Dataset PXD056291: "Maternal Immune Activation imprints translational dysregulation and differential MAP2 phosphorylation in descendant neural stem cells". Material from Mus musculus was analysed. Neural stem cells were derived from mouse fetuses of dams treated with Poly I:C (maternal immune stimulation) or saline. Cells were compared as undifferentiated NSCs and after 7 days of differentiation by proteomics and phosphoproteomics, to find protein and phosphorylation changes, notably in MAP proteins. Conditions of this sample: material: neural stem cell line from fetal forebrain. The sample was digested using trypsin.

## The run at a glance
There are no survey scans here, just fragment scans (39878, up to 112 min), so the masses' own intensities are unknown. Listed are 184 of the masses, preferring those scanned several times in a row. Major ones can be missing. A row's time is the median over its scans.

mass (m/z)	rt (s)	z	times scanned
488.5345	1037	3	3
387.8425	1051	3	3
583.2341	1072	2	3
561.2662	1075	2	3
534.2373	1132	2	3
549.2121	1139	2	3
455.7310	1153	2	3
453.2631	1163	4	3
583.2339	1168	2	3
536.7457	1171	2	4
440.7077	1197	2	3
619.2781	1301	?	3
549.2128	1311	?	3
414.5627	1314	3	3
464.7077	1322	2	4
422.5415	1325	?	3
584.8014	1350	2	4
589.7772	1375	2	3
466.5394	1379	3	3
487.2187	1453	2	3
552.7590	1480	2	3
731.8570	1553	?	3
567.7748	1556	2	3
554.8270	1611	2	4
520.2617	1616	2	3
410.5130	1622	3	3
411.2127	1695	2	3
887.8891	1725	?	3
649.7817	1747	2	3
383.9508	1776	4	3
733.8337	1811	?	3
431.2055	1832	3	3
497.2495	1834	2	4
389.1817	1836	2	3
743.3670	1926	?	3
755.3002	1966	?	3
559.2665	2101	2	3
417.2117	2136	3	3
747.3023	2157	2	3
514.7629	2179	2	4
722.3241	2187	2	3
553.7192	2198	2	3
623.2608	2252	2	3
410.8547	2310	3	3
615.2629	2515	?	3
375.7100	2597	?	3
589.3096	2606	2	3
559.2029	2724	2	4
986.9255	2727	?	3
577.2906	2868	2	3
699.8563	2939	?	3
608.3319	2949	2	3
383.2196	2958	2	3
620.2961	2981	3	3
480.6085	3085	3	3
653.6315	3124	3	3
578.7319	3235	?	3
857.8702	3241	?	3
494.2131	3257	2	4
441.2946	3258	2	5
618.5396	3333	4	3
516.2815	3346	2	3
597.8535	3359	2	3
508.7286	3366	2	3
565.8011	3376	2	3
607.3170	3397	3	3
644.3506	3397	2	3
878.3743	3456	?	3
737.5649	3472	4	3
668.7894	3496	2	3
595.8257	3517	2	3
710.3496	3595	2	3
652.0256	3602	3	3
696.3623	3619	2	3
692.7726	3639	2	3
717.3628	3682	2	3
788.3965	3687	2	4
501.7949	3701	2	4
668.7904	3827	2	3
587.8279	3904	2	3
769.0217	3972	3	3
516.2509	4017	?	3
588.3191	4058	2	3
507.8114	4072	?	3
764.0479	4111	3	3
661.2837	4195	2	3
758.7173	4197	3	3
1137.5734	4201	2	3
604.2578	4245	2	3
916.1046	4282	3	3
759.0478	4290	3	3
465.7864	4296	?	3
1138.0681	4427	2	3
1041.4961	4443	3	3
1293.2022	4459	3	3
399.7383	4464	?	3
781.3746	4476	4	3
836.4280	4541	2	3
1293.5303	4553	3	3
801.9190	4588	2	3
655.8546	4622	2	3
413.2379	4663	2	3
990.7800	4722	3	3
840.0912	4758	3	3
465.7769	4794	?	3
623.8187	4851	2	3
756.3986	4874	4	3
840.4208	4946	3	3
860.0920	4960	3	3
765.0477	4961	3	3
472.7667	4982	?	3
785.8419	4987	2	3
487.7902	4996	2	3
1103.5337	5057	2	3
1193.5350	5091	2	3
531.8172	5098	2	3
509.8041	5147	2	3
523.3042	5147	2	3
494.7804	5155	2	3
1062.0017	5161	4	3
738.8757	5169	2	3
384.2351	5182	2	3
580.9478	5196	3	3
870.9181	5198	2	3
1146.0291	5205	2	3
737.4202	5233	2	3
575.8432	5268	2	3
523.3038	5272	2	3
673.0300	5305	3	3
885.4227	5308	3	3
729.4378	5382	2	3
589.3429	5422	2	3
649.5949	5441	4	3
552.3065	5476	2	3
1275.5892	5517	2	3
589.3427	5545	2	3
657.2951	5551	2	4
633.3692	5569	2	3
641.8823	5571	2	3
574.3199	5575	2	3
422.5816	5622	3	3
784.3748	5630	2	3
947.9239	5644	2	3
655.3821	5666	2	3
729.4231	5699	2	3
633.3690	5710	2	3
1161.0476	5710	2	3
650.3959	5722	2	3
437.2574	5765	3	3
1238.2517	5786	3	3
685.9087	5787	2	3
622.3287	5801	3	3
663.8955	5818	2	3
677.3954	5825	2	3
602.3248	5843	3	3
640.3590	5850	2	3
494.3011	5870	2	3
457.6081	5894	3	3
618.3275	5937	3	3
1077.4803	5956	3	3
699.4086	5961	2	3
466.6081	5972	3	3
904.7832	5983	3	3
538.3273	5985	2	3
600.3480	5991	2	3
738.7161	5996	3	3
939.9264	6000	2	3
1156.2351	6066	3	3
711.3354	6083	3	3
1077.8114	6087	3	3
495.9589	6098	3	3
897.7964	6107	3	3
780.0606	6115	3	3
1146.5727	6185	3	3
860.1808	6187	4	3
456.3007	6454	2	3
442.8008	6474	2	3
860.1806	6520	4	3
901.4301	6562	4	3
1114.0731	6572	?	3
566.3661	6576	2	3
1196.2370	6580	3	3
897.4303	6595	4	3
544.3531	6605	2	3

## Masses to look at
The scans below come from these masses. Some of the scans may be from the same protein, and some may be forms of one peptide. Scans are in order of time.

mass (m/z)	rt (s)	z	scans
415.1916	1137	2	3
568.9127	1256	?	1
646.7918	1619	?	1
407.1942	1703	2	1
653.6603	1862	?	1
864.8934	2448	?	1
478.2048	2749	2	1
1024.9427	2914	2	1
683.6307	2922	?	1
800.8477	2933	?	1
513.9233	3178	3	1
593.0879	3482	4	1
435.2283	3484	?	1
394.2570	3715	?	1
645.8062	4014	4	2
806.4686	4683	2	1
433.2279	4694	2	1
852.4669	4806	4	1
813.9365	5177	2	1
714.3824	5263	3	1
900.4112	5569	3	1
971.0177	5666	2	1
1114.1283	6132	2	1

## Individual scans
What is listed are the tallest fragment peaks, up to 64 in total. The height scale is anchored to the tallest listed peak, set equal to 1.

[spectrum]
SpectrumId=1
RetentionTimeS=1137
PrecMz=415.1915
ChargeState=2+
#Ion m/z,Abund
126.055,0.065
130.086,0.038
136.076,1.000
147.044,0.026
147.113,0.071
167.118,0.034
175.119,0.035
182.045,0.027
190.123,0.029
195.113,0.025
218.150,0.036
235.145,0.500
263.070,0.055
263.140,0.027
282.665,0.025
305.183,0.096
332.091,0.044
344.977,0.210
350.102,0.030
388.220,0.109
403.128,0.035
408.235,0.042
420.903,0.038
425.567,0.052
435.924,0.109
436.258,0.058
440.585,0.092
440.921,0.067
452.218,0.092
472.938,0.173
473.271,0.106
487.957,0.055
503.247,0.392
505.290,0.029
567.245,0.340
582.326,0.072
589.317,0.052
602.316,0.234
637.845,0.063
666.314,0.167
Sequences that fit:
1. YVDM[Oxidation]SAK | 0.99
Peak assignments: y1 (147.11), y2 (218.15), y3 (305.18), y4 (452.22), y5 (567.25), y6 (666.31), b2 (263.14), y1-NH3 (130.09), y4-CH4SO (388.22), y5-CH4SO (503.25), y6-CH4SO (602.32), a2 (235.15), DM[Oxidation] internal (263.07), DM[Oxidation]S-H2O internal (332.09), DM[Oxidation]S internal (350.10), imm Y (136.08)

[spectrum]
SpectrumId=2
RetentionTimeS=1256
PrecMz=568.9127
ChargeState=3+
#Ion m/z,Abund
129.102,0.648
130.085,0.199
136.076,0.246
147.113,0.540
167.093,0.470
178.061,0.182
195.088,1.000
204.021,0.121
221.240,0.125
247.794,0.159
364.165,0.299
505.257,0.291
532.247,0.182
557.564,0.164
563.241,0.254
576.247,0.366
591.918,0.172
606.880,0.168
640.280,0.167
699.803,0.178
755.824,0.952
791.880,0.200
Sequences that fit:
1. GHTGERPYAC[Carbamidomethyl]PDC[Carbamidomethyl]GK | 0.90
Peak assignments: y1 (147.11), y3 (364.17), y5 (576.25), y13(2+) (755.82), b2 (195.09), y1-H2O (129.10), y1-NH3 (130.09), a2 (167.09), precursor-NH3(3+) (563.24), imm Y (136.08)

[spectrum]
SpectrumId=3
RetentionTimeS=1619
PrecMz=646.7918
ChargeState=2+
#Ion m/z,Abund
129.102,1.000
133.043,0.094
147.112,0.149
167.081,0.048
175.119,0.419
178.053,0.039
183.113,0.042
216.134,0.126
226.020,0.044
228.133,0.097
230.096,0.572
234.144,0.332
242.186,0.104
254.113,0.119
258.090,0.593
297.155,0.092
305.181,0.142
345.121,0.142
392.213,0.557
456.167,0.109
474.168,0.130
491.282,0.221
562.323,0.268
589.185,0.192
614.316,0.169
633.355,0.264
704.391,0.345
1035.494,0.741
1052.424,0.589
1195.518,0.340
Sequences that fit:
1. PC[Carbamidomethyl]SEDAAAVSASK | 0.99
Peak assignments: y1 (147.11), y2 (234.14), y3 (305.18), y4 (392.21), y5 (491.28), y6 (562.32), y7 (633.36), y8 (704.39), y11 (1035.49), y12 (1195.52), b2 (258.09), b3 (345.12), b4 (474.17), b5 (589.19), y1-H2O (129.10), y2-H2O (216.13), a2 (230.10), imm C(cam) (133.04)

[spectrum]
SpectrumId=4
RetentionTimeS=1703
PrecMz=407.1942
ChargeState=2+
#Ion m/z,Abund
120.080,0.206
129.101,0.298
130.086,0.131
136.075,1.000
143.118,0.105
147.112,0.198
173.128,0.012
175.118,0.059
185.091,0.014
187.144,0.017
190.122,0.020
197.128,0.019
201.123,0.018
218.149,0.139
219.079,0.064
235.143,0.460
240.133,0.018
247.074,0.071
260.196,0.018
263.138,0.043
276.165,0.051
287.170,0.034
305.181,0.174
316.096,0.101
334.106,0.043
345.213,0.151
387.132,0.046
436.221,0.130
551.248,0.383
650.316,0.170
Compared with scan 1, this peptide measures about 15.99 Da lighter. Recurring here: scan 1's b2, y1, y2 and y3. Moved by the same mass: scan 1's y4 to 436.22, y5 to 551.25, y6 to 650.32.
Sequences that fit:
1. YVDMSAK | 0.99
Peak assignments: y1 (147.11), y2 (218.15), y3 (305.18), y4 (436.22), y5 (551.25), y6 (650.32), b2 (263.14), y1-H2O (129.10), y1-NH3 (130.09), y2-NH3 (201.12), y3-H2O (287.17), a2 (235.14), MS internal (219.08), DM internal (247.07), DMS-H2O internal (316.10), DMS internal (334.11), imm Y (136.08)

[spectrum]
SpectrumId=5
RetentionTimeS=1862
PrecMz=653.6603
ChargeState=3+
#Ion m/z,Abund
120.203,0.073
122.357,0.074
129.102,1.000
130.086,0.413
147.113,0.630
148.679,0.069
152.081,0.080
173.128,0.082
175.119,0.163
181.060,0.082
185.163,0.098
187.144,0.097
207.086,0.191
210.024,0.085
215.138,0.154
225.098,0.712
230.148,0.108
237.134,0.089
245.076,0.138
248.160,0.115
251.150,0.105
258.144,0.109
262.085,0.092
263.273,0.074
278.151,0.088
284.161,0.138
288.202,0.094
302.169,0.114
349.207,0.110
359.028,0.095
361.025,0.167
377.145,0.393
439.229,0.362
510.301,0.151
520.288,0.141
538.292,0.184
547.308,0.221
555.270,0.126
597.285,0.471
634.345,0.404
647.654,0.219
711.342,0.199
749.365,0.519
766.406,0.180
Sequences that fit:
1. HSTIVLDSNDKDSPTTTK | 0.99
Peak assignments: y1 (147.11), y2 (248.16), y3 (349.21), y5 (547.31), y6 (634.35), y7 (749.37), y11(2+) (597.29), y13(2+) (711.34), b2 (225.10), b4 (439.23), b5 (538.29), b7 (766.41), y1-H2O (129.10), y1-NH3 (130.09), y2-H2O (230.15), b2-H2O (207.09), b5-H2O (520.29), a5 (510.30), precursor-H2O(3+) (647.65), TI-CO internal (187.14), TI internal (215.14), STI-H2O internal (284.16), STI internal (302.17)

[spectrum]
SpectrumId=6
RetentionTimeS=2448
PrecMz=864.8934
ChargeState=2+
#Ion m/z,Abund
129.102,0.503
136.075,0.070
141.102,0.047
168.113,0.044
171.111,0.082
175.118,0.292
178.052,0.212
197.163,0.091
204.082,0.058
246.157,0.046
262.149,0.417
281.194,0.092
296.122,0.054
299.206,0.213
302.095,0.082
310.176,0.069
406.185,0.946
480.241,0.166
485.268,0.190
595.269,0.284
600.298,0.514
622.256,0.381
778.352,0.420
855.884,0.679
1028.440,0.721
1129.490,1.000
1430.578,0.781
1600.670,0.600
Sequences that fit:
1. KGLGEDTYSGVTDC[Carbamidomethyl]AR | 0.99
Peak assignments: y1 (175.12), y2 (246.16), y3 (406.19), y5 (622.26), y7 (778.35), y9 (1028.44), y10 (1129.49), y13 (1430.58), y15 (1600.67), b3 (299.21), b5 (485.27), b6 (600.30), b2-H2O (168.11), b3-H2O (281.19), precursor-H2O(2+) (855.88), GL internal (171.11), GED internal (302.10), imm Y (136.08)

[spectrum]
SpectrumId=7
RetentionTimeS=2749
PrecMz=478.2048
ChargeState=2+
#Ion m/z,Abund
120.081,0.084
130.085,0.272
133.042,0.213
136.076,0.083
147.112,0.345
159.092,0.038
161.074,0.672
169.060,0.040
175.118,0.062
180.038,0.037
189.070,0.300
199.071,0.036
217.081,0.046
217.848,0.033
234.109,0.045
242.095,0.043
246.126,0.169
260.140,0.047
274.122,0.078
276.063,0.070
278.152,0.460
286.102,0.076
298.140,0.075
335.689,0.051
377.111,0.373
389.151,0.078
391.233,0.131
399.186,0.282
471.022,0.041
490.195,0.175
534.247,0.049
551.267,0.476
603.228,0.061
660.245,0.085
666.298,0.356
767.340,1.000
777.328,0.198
Sequences that fit:
1. GMTDC[Carbamidomethyl]LMK | 0.99
Peak assignments: y1 (147.11), y2 (278.15), y3 (391.23), y4 (551.27), y5 (666.30), y6 (767.34), b2 (189.07), y1-NH3 (130.09), y2-H2O (260.14), y4-NH3 (534.25), b6-H2O (660.25), a2 (161.07), TD-H2O internal (199.07), TD internal (217.08), C[Carbamidomethyl]L-CO internal (246.13), C[Carbamidomethyl]L internal (274.12), DC[Carbamidomethyl] internal (276.06), TDC[Carbamidomethyl] internal (377.11), DC[Carbamidomethyl]L internal (389.15), TDC[Carbamidomethyl]L internal (490.20), imm C(cam) (133.04)

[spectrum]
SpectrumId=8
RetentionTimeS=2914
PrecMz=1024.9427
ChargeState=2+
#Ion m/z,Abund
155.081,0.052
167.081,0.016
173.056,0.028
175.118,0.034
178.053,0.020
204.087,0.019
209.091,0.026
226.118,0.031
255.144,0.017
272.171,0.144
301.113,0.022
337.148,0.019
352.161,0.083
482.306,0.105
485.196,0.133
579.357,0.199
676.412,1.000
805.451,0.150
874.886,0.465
Sequences that fit:
1. GDQPGASGDNDDDEPPPLPR | 0.90
Peak assignments: y1 (175.12), y2 (272.17), y4 (482.31), y5 (579.36), y6 (676.41), y7 (805.45), y17(2+) (874.89), b2 (173.06), b3 (301.11), y2-NH3 (255.14), PG internal (155.08), QP internal (226.12), PGASGD internal (485.20)

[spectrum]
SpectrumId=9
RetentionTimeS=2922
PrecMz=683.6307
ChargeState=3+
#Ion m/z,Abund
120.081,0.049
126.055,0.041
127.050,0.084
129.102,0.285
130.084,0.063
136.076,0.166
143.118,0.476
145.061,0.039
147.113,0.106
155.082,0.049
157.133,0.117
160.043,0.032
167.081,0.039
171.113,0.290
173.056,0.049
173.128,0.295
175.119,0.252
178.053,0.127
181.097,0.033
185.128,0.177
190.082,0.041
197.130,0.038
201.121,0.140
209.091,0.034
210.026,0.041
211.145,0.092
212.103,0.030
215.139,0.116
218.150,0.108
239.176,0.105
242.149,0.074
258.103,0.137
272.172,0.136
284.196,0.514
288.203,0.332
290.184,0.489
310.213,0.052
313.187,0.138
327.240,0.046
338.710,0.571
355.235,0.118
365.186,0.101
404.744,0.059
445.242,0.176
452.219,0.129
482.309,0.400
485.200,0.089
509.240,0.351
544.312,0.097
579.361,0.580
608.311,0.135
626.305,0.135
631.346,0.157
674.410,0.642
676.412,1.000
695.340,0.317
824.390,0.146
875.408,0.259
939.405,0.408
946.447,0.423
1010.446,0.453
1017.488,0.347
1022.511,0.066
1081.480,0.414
Same neutral mass as scan 8, at another charge and at about the same time. The peaks in common include that scan's b2, y1, y2, y4, y5 and y6.
Sequences that fit:
1. GDQPGASGDNDDDEPPPLPR | 0.90
Peak assignments: y1 (175.12), y2 (272.17), y4 (482.31), y5 (579.36), y5(2+) (290.18), y6 (676.41), y6(2+) (338.71), b2 (173.06), a2 (145.06), PGASGD internal (485.20)

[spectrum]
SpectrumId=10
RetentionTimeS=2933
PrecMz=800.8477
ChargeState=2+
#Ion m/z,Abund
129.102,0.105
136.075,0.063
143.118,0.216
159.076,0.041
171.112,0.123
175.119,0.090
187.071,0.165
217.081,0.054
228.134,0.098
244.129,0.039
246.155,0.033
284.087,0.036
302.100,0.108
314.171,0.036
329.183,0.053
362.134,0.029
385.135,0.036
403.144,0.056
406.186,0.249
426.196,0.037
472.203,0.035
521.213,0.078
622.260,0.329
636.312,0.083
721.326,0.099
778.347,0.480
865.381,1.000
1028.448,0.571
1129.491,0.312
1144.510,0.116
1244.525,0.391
Against scan 6, the neutral mass is about 128.09 Da lighter. Shared peaks include that scan's y1, y2, y3, y5, y7, y9 and y10. Moved by the same mass: that scan's b3 to 171.11 (b2 here), b6 to 472.20 (b5 here).
Sequences that fit:
1. GLGEDTYSGVTDC[Carbamidomethyl]AR | 0.99
Peak assignments: y1 (175.12), y2 (246.16), y3 (406.19), y4 (521.21), y5 (622.26), y6 (721.33), y7 (778.35), y8 (865.38), y9 (1028.45), y10 (1129.49), y11 (1244.53), b2 (171.11), b3 (228.13), b5 (472.20), a2 (143.12), GE-CO internal (159.08), GE internal (187.07), DT internal (217.08), SGV internal (244.13), GED-H2O internal (284.09), GED internal (302.10), GEDT internal (403.14), imm Y (136.08)

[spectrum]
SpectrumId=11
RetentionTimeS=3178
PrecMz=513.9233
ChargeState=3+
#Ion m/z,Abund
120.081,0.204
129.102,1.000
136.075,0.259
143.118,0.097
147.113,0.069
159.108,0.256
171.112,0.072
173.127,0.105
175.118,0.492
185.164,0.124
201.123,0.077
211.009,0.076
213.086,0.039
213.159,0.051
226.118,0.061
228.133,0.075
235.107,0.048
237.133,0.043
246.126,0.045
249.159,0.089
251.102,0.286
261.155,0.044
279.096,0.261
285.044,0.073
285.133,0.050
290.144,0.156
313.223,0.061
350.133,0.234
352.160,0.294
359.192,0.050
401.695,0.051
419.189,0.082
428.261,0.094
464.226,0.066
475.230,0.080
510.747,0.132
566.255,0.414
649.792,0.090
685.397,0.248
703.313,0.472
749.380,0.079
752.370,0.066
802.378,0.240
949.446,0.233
Sequences that fit:
1. LKDYAFVHFEDR | 0.99
Peak assignments: y1 (175.12), y2 (290.14), y3 (419.19), y4 (566.26), y5 (703.31), y5(2+) (352.16), y6 (802.38), y6(2+) (401.70), y7 (949.45), y7(2+) (475.23), y8(2+) (510.75), y10(2+) (649.79), YA internal (235.11), VH internal (237.13), DY-CO internal (251.10), DY internal (279.10), HF internal (285.13), DYA internal (350.13), imm F (120.08), imm Y (136.08)

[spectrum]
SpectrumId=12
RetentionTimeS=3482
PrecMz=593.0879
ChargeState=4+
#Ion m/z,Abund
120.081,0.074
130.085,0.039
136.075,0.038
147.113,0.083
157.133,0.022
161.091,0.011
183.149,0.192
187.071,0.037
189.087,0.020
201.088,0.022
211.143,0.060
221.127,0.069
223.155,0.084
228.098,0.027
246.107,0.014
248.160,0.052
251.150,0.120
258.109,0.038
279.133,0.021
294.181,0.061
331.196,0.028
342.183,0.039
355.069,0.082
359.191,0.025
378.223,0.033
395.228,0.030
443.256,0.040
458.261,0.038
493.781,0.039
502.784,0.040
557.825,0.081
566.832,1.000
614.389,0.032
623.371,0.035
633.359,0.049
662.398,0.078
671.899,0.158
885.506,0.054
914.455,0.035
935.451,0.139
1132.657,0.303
Sequences that fit:
1. TSGLVAQGEALPIPGAHRPGLVTK | 0.90
Peak assignments: y1 (147.11), y2 (248.16), y6 (614.39), y11 (1132.66), y11(2+) (566.83), y11(3+) (378.22), y12(2+) (623.37), y13(2+) (671.90), b2 (189.09), b3 (246.11), b4 (359.19), b5 (458.26), b10 (914.46), y1-NH3 (130.09), y11-H2O(2+) (557.83), b3-H2O (228.10), a2 (161.09), a4 (331.20), LP-CO internal (183.15), GE internal (187.07), EA internal (201.09), LP internal (211.14), GEA internal (258.11)

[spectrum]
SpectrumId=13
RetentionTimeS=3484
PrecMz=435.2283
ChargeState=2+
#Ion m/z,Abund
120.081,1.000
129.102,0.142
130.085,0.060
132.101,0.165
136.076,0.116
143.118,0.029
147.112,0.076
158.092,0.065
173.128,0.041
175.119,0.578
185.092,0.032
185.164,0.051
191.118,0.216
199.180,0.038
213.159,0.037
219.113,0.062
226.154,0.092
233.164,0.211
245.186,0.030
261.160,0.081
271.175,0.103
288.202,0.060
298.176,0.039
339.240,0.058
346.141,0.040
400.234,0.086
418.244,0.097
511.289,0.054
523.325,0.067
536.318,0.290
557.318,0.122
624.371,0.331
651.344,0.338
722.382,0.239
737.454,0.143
Sequences that fit:
1. FADNFKK | 0.95
Peak assignments: y1 (147.11), y4 (536.32), y5 (651.34), y6 (722.38), b2 (219.11), y1-H2O (129.10), y1-NH3 (130.09), a2 (191.12), imm F (120.08)

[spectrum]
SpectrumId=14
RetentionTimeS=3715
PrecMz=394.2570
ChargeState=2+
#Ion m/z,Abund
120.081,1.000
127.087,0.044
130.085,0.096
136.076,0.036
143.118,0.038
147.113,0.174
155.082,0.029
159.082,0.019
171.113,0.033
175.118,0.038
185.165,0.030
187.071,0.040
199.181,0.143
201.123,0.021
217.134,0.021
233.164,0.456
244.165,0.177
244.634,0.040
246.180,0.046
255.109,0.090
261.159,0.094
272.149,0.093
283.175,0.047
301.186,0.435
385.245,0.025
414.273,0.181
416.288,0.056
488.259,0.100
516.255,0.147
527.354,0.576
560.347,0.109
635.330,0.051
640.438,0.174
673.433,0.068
Sequences that fit:
1. FLIIPGK | 0.98
Peak assignments: y1 (147.11), y3 (301.19), y4 (414.27), y5 (527.35), y6 (640.44), b2 (261.16), y1-NH3 (130.09), y3-H2O (283.18), a2 (233.16), PG-CO internal (127.09), PG internal (155.08), imm F (120.08)

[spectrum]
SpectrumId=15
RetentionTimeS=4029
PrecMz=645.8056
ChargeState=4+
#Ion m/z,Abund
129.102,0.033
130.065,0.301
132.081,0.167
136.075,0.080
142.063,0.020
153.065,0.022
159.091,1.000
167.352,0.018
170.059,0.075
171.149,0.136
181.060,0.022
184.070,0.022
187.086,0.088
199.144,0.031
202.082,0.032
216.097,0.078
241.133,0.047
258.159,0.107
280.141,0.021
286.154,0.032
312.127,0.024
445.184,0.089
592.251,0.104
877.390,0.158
Sequences that fit: no reliable match

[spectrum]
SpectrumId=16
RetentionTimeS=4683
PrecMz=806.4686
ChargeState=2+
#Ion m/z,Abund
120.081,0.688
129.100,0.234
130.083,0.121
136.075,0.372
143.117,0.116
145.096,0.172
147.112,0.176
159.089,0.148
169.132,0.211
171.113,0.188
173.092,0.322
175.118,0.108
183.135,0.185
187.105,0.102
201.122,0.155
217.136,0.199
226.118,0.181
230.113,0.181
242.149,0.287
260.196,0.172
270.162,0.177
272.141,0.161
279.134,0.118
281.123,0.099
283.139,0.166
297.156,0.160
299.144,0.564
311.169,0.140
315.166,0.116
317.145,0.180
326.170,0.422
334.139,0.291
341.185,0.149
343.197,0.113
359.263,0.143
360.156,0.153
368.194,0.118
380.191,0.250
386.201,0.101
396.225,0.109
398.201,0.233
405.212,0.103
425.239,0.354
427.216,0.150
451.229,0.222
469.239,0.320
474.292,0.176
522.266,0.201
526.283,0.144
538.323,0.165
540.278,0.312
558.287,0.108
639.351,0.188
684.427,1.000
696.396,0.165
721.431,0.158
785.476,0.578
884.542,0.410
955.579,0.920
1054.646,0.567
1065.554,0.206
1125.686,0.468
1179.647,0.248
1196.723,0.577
Sequences that fit:
1. TAGSVAAVAVTPLDVLK | 0.99
Peak assignments: y1 (147.11), y2 (260.20), y3 (359.26), y4 (474.29), y6 (684.43), y7 (785.48), y8 (884.54), y9 (955.58), y10 (1054.65), y11 (1125.69), y12 (1196.72), b2 (173.09), b3 (230.11), b4 (317.15), b7 (558.29), y1-H2O (129.10), b5-H2O (398.20), b6-H2O (469.24), b7-H2O (540.28), b8-H2O (639.35), a2 (145.10), VA-CO internal (143.12), VA internal (171.11), SV internal (187.11), VT internal (201.12), VAA internal (242.15), AGSV internal (315.17), PLD internal (326.17), PLDV internal (425.24), TPLD internal (427.22), PLDVL internal (538.32)

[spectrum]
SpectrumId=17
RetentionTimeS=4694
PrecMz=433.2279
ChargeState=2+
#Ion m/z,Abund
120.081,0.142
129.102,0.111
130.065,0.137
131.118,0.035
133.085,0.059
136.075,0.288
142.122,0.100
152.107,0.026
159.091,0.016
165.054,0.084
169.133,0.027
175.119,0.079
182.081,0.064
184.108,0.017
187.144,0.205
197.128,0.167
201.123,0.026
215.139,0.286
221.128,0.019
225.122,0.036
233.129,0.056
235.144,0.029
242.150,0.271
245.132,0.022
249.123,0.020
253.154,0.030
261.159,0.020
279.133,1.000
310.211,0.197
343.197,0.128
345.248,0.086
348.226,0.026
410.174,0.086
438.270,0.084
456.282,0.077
Sequences that fit:
1. LTLQMPY | 0.90
Peak assignments: y1 (182.08), y2 (279.13), y3 (410.17), b2 (215.14), b4 (456.28), b2-H2O (197.13), b3-H2O (310.21), b4-H2O (438.27), a2 (187.14), LQ internal (242.15), TLQ internal (343.20), imm Y (136.08)

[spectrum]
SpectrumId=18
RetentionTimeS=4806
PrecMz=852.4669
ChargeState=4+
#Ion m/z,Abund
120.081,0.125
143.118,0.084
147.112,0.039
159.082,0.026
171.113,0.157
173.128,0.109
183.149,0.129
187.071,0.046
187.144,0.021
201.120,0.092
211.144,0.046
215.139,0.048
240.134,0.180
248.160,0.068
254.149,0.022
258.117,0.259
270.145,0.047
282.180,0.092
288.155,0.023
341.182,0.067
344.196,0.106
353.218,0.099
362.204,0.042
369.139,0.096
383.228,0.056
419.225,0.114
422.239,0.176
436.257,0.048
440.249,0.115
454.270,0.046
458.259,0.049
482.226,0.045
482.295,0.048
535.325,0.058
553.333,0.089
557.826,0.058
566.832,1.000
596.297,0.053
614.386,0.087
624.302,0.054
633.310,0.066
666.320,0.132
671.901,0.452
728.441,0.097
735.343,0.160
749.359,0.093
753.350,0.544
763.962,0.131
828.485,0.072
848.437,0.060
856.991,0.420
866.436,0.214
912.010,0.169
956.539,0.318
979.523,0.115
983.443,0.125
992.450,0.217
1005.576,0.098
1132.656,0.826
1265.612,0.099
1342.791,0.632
Relative to scan 12, the neutral mass is about 1037.52 Da heavier. Shared peaks include that scan's y1, y2, y6, y11, y11(2+) and y13(2+).
Sequences that fit:
1. LTFFNSTLNTSGLVAQGEALPIPGAHRPGLVTK | 0.90
Peak assignments: y1 (147.11), y2 (248.16), y6 (614.39), y11 (1132.66), y11(2+) (566.83), y13 (1342.79), y13(2+) (671.90), y14(2+) (728.44), y15(2+) (763.96), y16(2+) (828.49), y17(2+) (856.99), y19(2+) (956.54), b2 (215.14), b3 (362.20), y11-H2O(2+) (557.83), y18-H2O(2+) (912.01), b3-H2O (344.20), b12-H2O (1265.61), a2 (187.14), GL-CO internal (143.12), GL internal (171.11), LP-CO internal (183.15), GE internal (187.07), LP internal (211.14), ALP internal (282.18), PIPGA internal (436.26), imm F (120.08)

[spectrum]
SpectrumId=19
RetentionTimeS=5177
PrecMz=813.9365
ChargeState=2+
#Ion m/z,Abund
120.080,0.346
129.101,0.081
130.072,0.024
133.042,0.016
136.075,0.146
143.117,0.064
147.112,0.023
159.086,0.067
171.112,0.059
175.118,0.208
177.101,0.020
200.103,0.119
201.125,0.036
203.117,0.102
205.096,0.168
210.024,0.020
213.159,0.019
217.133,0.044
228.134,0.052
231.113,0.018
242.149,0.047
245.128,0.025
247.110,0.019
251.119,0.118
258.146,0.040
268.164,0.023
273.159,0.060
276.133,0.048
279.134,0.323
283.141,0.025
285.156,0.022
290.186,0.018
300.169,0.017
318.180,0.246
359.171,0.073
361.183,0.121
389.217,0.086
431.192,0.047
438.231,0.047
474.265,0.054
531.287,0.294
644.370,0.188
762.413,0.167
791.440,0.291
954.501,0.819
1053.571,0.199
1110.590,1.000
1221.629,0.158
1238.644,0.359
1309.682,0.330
Sequences that fit:
1. FGIAQGVYFIGIGER | 0.99
Peak assignments: y1 (175.12), y3 (361.18), y4 (474.27), y5 (531.29), y6 (644.37), y7 (791.44), y8 (954.50), y9 (1053.57), y10 (1110.59), y11 (1238.64), y12 (1309.68), b2 (205.10), b3 (318.18), b4 (389.22), y11-NH3 (1221.63), b3-H2O (300.17), a2 (177.10), a3 (290.19), GI-CO internal (143.12), GI internal (171.11), AQ internal (200.10), GIG internal (228.13), GIA internal (242.15), QGV internal (285.16), imm F (120.08), imm Y (136.08)

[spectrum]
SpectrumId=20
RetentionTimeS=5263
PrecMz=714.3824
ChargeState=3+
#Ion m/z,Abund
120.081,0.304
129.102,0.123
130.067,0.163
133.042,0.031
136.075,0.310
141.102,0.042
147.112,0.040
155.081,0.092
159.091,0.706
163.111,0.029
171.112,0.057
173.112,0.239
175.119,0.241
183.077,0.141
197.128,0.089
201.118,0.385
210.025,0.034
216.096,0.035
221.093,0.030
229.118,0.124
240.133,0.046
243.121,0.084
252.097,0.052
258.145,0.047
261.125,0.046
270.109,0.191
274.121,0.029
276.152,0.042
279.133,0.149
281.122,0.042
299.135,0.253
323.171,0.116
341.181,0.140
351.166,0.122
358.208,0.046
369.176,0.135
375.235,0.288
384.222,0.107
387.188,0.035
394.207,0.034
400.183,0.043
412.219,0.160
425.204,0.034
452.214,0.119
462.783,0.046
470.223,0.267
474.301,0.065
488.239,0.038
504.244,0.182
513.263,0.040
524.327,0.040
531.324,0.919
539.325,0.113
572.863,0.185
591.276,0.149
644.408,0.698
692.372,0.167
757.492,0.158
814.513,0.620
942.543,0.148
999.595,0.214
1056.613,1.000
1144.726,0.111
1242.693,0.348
Sequences that fit:
1. EASVTPSNLWGGQGLLGVSIR | 0.99
Peak assignments: y1 (175.12), y3 (375.24), y4 (474.30), y5 (531.32), y6 (644.41), y7 (757.49), y8 (814.51), y10 (999.60), y11 (1056.61), y12 (1242.69), b4 (387.19), b5 (488.24), y3-NH3 (358.21), y9-H2O(2+) (462.78), b2-H2O (183.08), b3-H2O (270.11), b4-H2O (369.18), b5-H2O (470.22), GL internal (171.11), ASV-H2O internal (240.13), ASV internal (258.15), PSN-H2O internal (281.12), PSN internal (299.14), TPSN internal (400.18), PSNL internal (412.22), imm W (159.09)

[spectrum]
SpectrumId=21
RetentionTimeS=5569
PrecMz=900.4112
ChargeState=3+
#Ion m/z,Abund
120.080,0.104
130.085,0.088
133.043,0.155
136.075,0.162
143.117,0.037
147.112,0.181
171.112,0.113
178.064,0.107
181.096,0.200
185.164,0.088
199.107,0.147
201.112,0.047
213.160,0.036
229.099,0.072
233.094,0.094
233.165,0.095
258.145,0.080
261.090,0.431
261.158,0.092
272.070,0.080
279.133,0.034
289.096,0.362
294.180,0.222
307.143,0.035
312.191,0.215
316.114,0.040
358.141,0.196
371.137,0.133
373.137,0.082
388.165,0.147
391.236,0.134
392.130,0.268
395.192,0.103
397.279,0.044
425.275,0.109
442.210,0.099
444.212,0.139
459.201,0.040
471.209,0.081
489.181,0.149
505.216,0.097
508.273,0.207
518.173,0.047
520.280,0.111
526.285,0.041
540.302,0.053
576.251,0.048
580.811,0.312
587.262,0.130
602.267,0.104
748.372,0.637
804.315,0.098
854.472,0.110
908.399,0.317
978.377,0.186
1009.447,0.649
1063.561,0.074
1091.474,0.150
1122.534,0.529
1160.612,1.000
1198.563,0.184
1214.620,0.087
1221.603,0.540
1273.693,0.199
Sequences that fit:
1. MEMLAGC[Carbamidomethyl]GAGIC[Carbamidomethyl]QVVITC[Carbamidomethyl]PMEMLK | 0.99
Peak assignments: y1 (147.11), y3 (391.24), y4 (520.28), y6 (748.37), y7 (908.40), y8 (1009.45), y9 (1122.53), y10 (1221.60), b2 (261.09), b3 (392.13), b4 (505.22), b5 (576.25), b10 (978.38), b11 (1091.47), y1-NH3 (130.09), a2 (233.09), GI-CO internal (143.12), GI internal (171.11), VI-CO internal (185.16), VI internal (213.16), PM internal (229.10), C[Carbamidomethyl]Q internal (289.10), PME internal (358.14), C[Carbamidomethyl]QV internal (388.17), GIC[Carbamidomethyl]Q internal (459.20), PMEM internal (489.18), C[Carbamidomethyl]PME internal (518.17), PMEML internal (602.27), imm C(cam) (133.04)

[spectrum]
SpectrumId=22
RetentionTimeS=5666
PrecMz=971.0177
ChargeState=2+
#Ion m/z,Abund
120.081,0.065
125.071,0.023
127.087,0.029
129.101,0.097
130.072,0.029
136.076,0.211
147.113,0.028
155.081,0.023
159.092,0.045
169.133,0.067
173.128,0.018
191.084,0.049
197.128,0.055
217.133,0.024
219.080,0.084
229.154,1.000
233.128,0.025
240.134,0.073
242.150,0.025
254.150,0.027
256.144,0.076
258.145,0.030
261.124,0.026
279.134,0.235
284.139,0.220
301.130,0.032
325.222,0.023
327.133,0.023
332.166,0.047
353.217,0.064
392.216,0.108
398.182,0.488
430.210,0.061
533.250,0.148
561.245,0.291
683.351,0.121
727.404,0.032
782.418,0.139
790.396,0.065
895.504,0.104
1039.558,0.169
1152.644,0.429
Sequences that fit:
1. KEPVGVC[Carbamidomethyl]GIVIPWNYPL | 0.85
Peak assignments: y2 (229.15), y3 (392.22), b2 (258.15), b10 (1039.56), b11 (1152.64), b2-H2O (240.13), PV-CO internal (169.13), PV internal (197.13), YP-CO internal (233.13), PVG internal (254.15), PW-CO internal (256.14), YP internal (261.12), PW internal (284.14), WN internal (301.13), PVGV internal (353.22), PWN internal (398.18), VC[Carbamidomethyl]GI internal (430.21), PWNY internal (561.25), imm Y (136.08), imm W (159.09)

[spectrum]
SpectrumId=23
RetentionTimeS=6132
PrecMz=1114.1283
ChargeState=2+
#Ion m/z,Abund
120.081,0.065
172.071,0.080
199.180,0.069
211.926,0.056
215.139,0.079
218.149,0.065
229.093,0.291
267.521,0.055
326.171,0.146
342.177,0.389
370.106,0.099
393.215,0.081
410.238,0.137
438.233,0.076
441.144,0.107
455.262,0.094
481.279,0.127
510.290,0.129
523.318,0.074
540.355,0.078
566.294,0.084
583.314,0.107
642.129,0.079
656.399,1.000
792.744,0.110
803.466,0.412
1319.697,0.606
Sequences that fit:
1. LINGGIAGLVGVTC[Carbamidomethyl]VFPIDLAK | 0.60
Peak assignments: y2 (218.15), y6 (656.40), y7 (803.47), y12 (1319.70), b5 (455.26), b5-NH3 (438.23), a2 (199.18), NG internal (172.07), NGG internal (229.09), PID internal (326.17), INGG internal (342.18), PIDLA internal (510.29), imm F (120.08)

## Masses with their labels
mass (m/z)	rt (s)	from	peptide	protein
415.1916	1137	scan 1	YVDM[Oxidation]SAK	Atp5po
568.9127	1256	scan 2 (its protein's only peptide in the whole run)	GHTGERPYAC[Carbamidomethyl]PDC[Carbamidomethyl]GK	Znf668 (rests on one peptide)
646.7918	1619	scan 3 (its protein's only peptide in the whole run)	PC[Carbamidomethyl]SEDAAAVSASK	Dut (rests on one peptide)
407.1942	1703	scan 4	YVDMSAK	Atp5po
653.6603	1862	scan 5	HSTIVLDSNDKDSPTTTK	Arhgap12
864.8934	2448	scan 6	KGLGEDTYSGVTDC[Carbamidomethyl]AR	Slc25a18
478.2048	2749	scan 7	GMTDC[Carbamidomethyl]LMK	Slc25a18
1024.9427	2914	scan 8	GDQPGASGDNDDDEPPPLPR	Pgrmc1
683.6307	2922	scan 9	GDQPGASGDNDDDEPPPLPR	Pgrmc1
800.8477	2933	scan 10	GLGEDTYSGVTDC[Carbamidomethyl]AR	Slc25a18
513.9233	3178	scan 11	LKDYAFVHFEDR	Hnrnpr
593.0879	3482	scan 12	TSGLVAQGEALPIPGAHRPGLVTK	Aldh1l1
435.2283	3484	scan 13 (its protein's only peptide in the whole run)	FADNFKK	Dtx3l (rests on one peptide)
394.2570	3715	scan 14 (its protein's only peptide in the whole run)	FLIIPGK	Uncharacterized protein (Q3UUA7) (rests on one peptide)
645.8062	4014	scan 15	unknown	-
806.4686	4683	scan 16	TAGSVAAVAVTPLDVLK	Slc25a18
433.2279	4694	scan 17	LTLQMPY	Aldh1l1
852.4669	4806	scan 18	LTFFNSTLNTSGLVAQGEALPIPGAHRPGLVTK	Aldh1l1
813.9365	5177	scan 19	FGIAQGVYFIGIGER	Slc25a18
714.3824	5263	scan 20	EASVTPSNLWGGQGLLGVSIR	Gorasp2
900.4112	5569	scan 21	MEMLAGC[Carbamidomethyl]GAGIC[Carbamidomethyl]QVVITC[Carbamidomethyl]PMEMLK	Slc25a18
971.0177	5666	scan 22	KEPVGVC[Carbamidomethyl]GIVIPWNYPL	Aldh1l1
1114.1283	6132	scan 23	LINGGIAGLVGVTC[Carbamidomethyl]VFPIDLAK (uncertain)	Slc25a18, if the peptide is right

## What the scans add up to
- Scans 6, 7, 10, 16, 19 and 21: 6 peptides of Mitochondrial glutamate carrier 2 (Slc25a18, Q9DB41). These scans cover residues 52-59, 109-132, 235-251, 259-274 and 300-314 of its 320 residues. Scan 23 may belong here too.
- Scans 12, 17, 18 and 22: 4 peptides of Cytosolic 10-formyltetrahydrofolate dehydrogenase (Aldh1l1, Q8R0Y6). These scans cover residues 242-274, 416-422 and 561-577 of its 902 residues.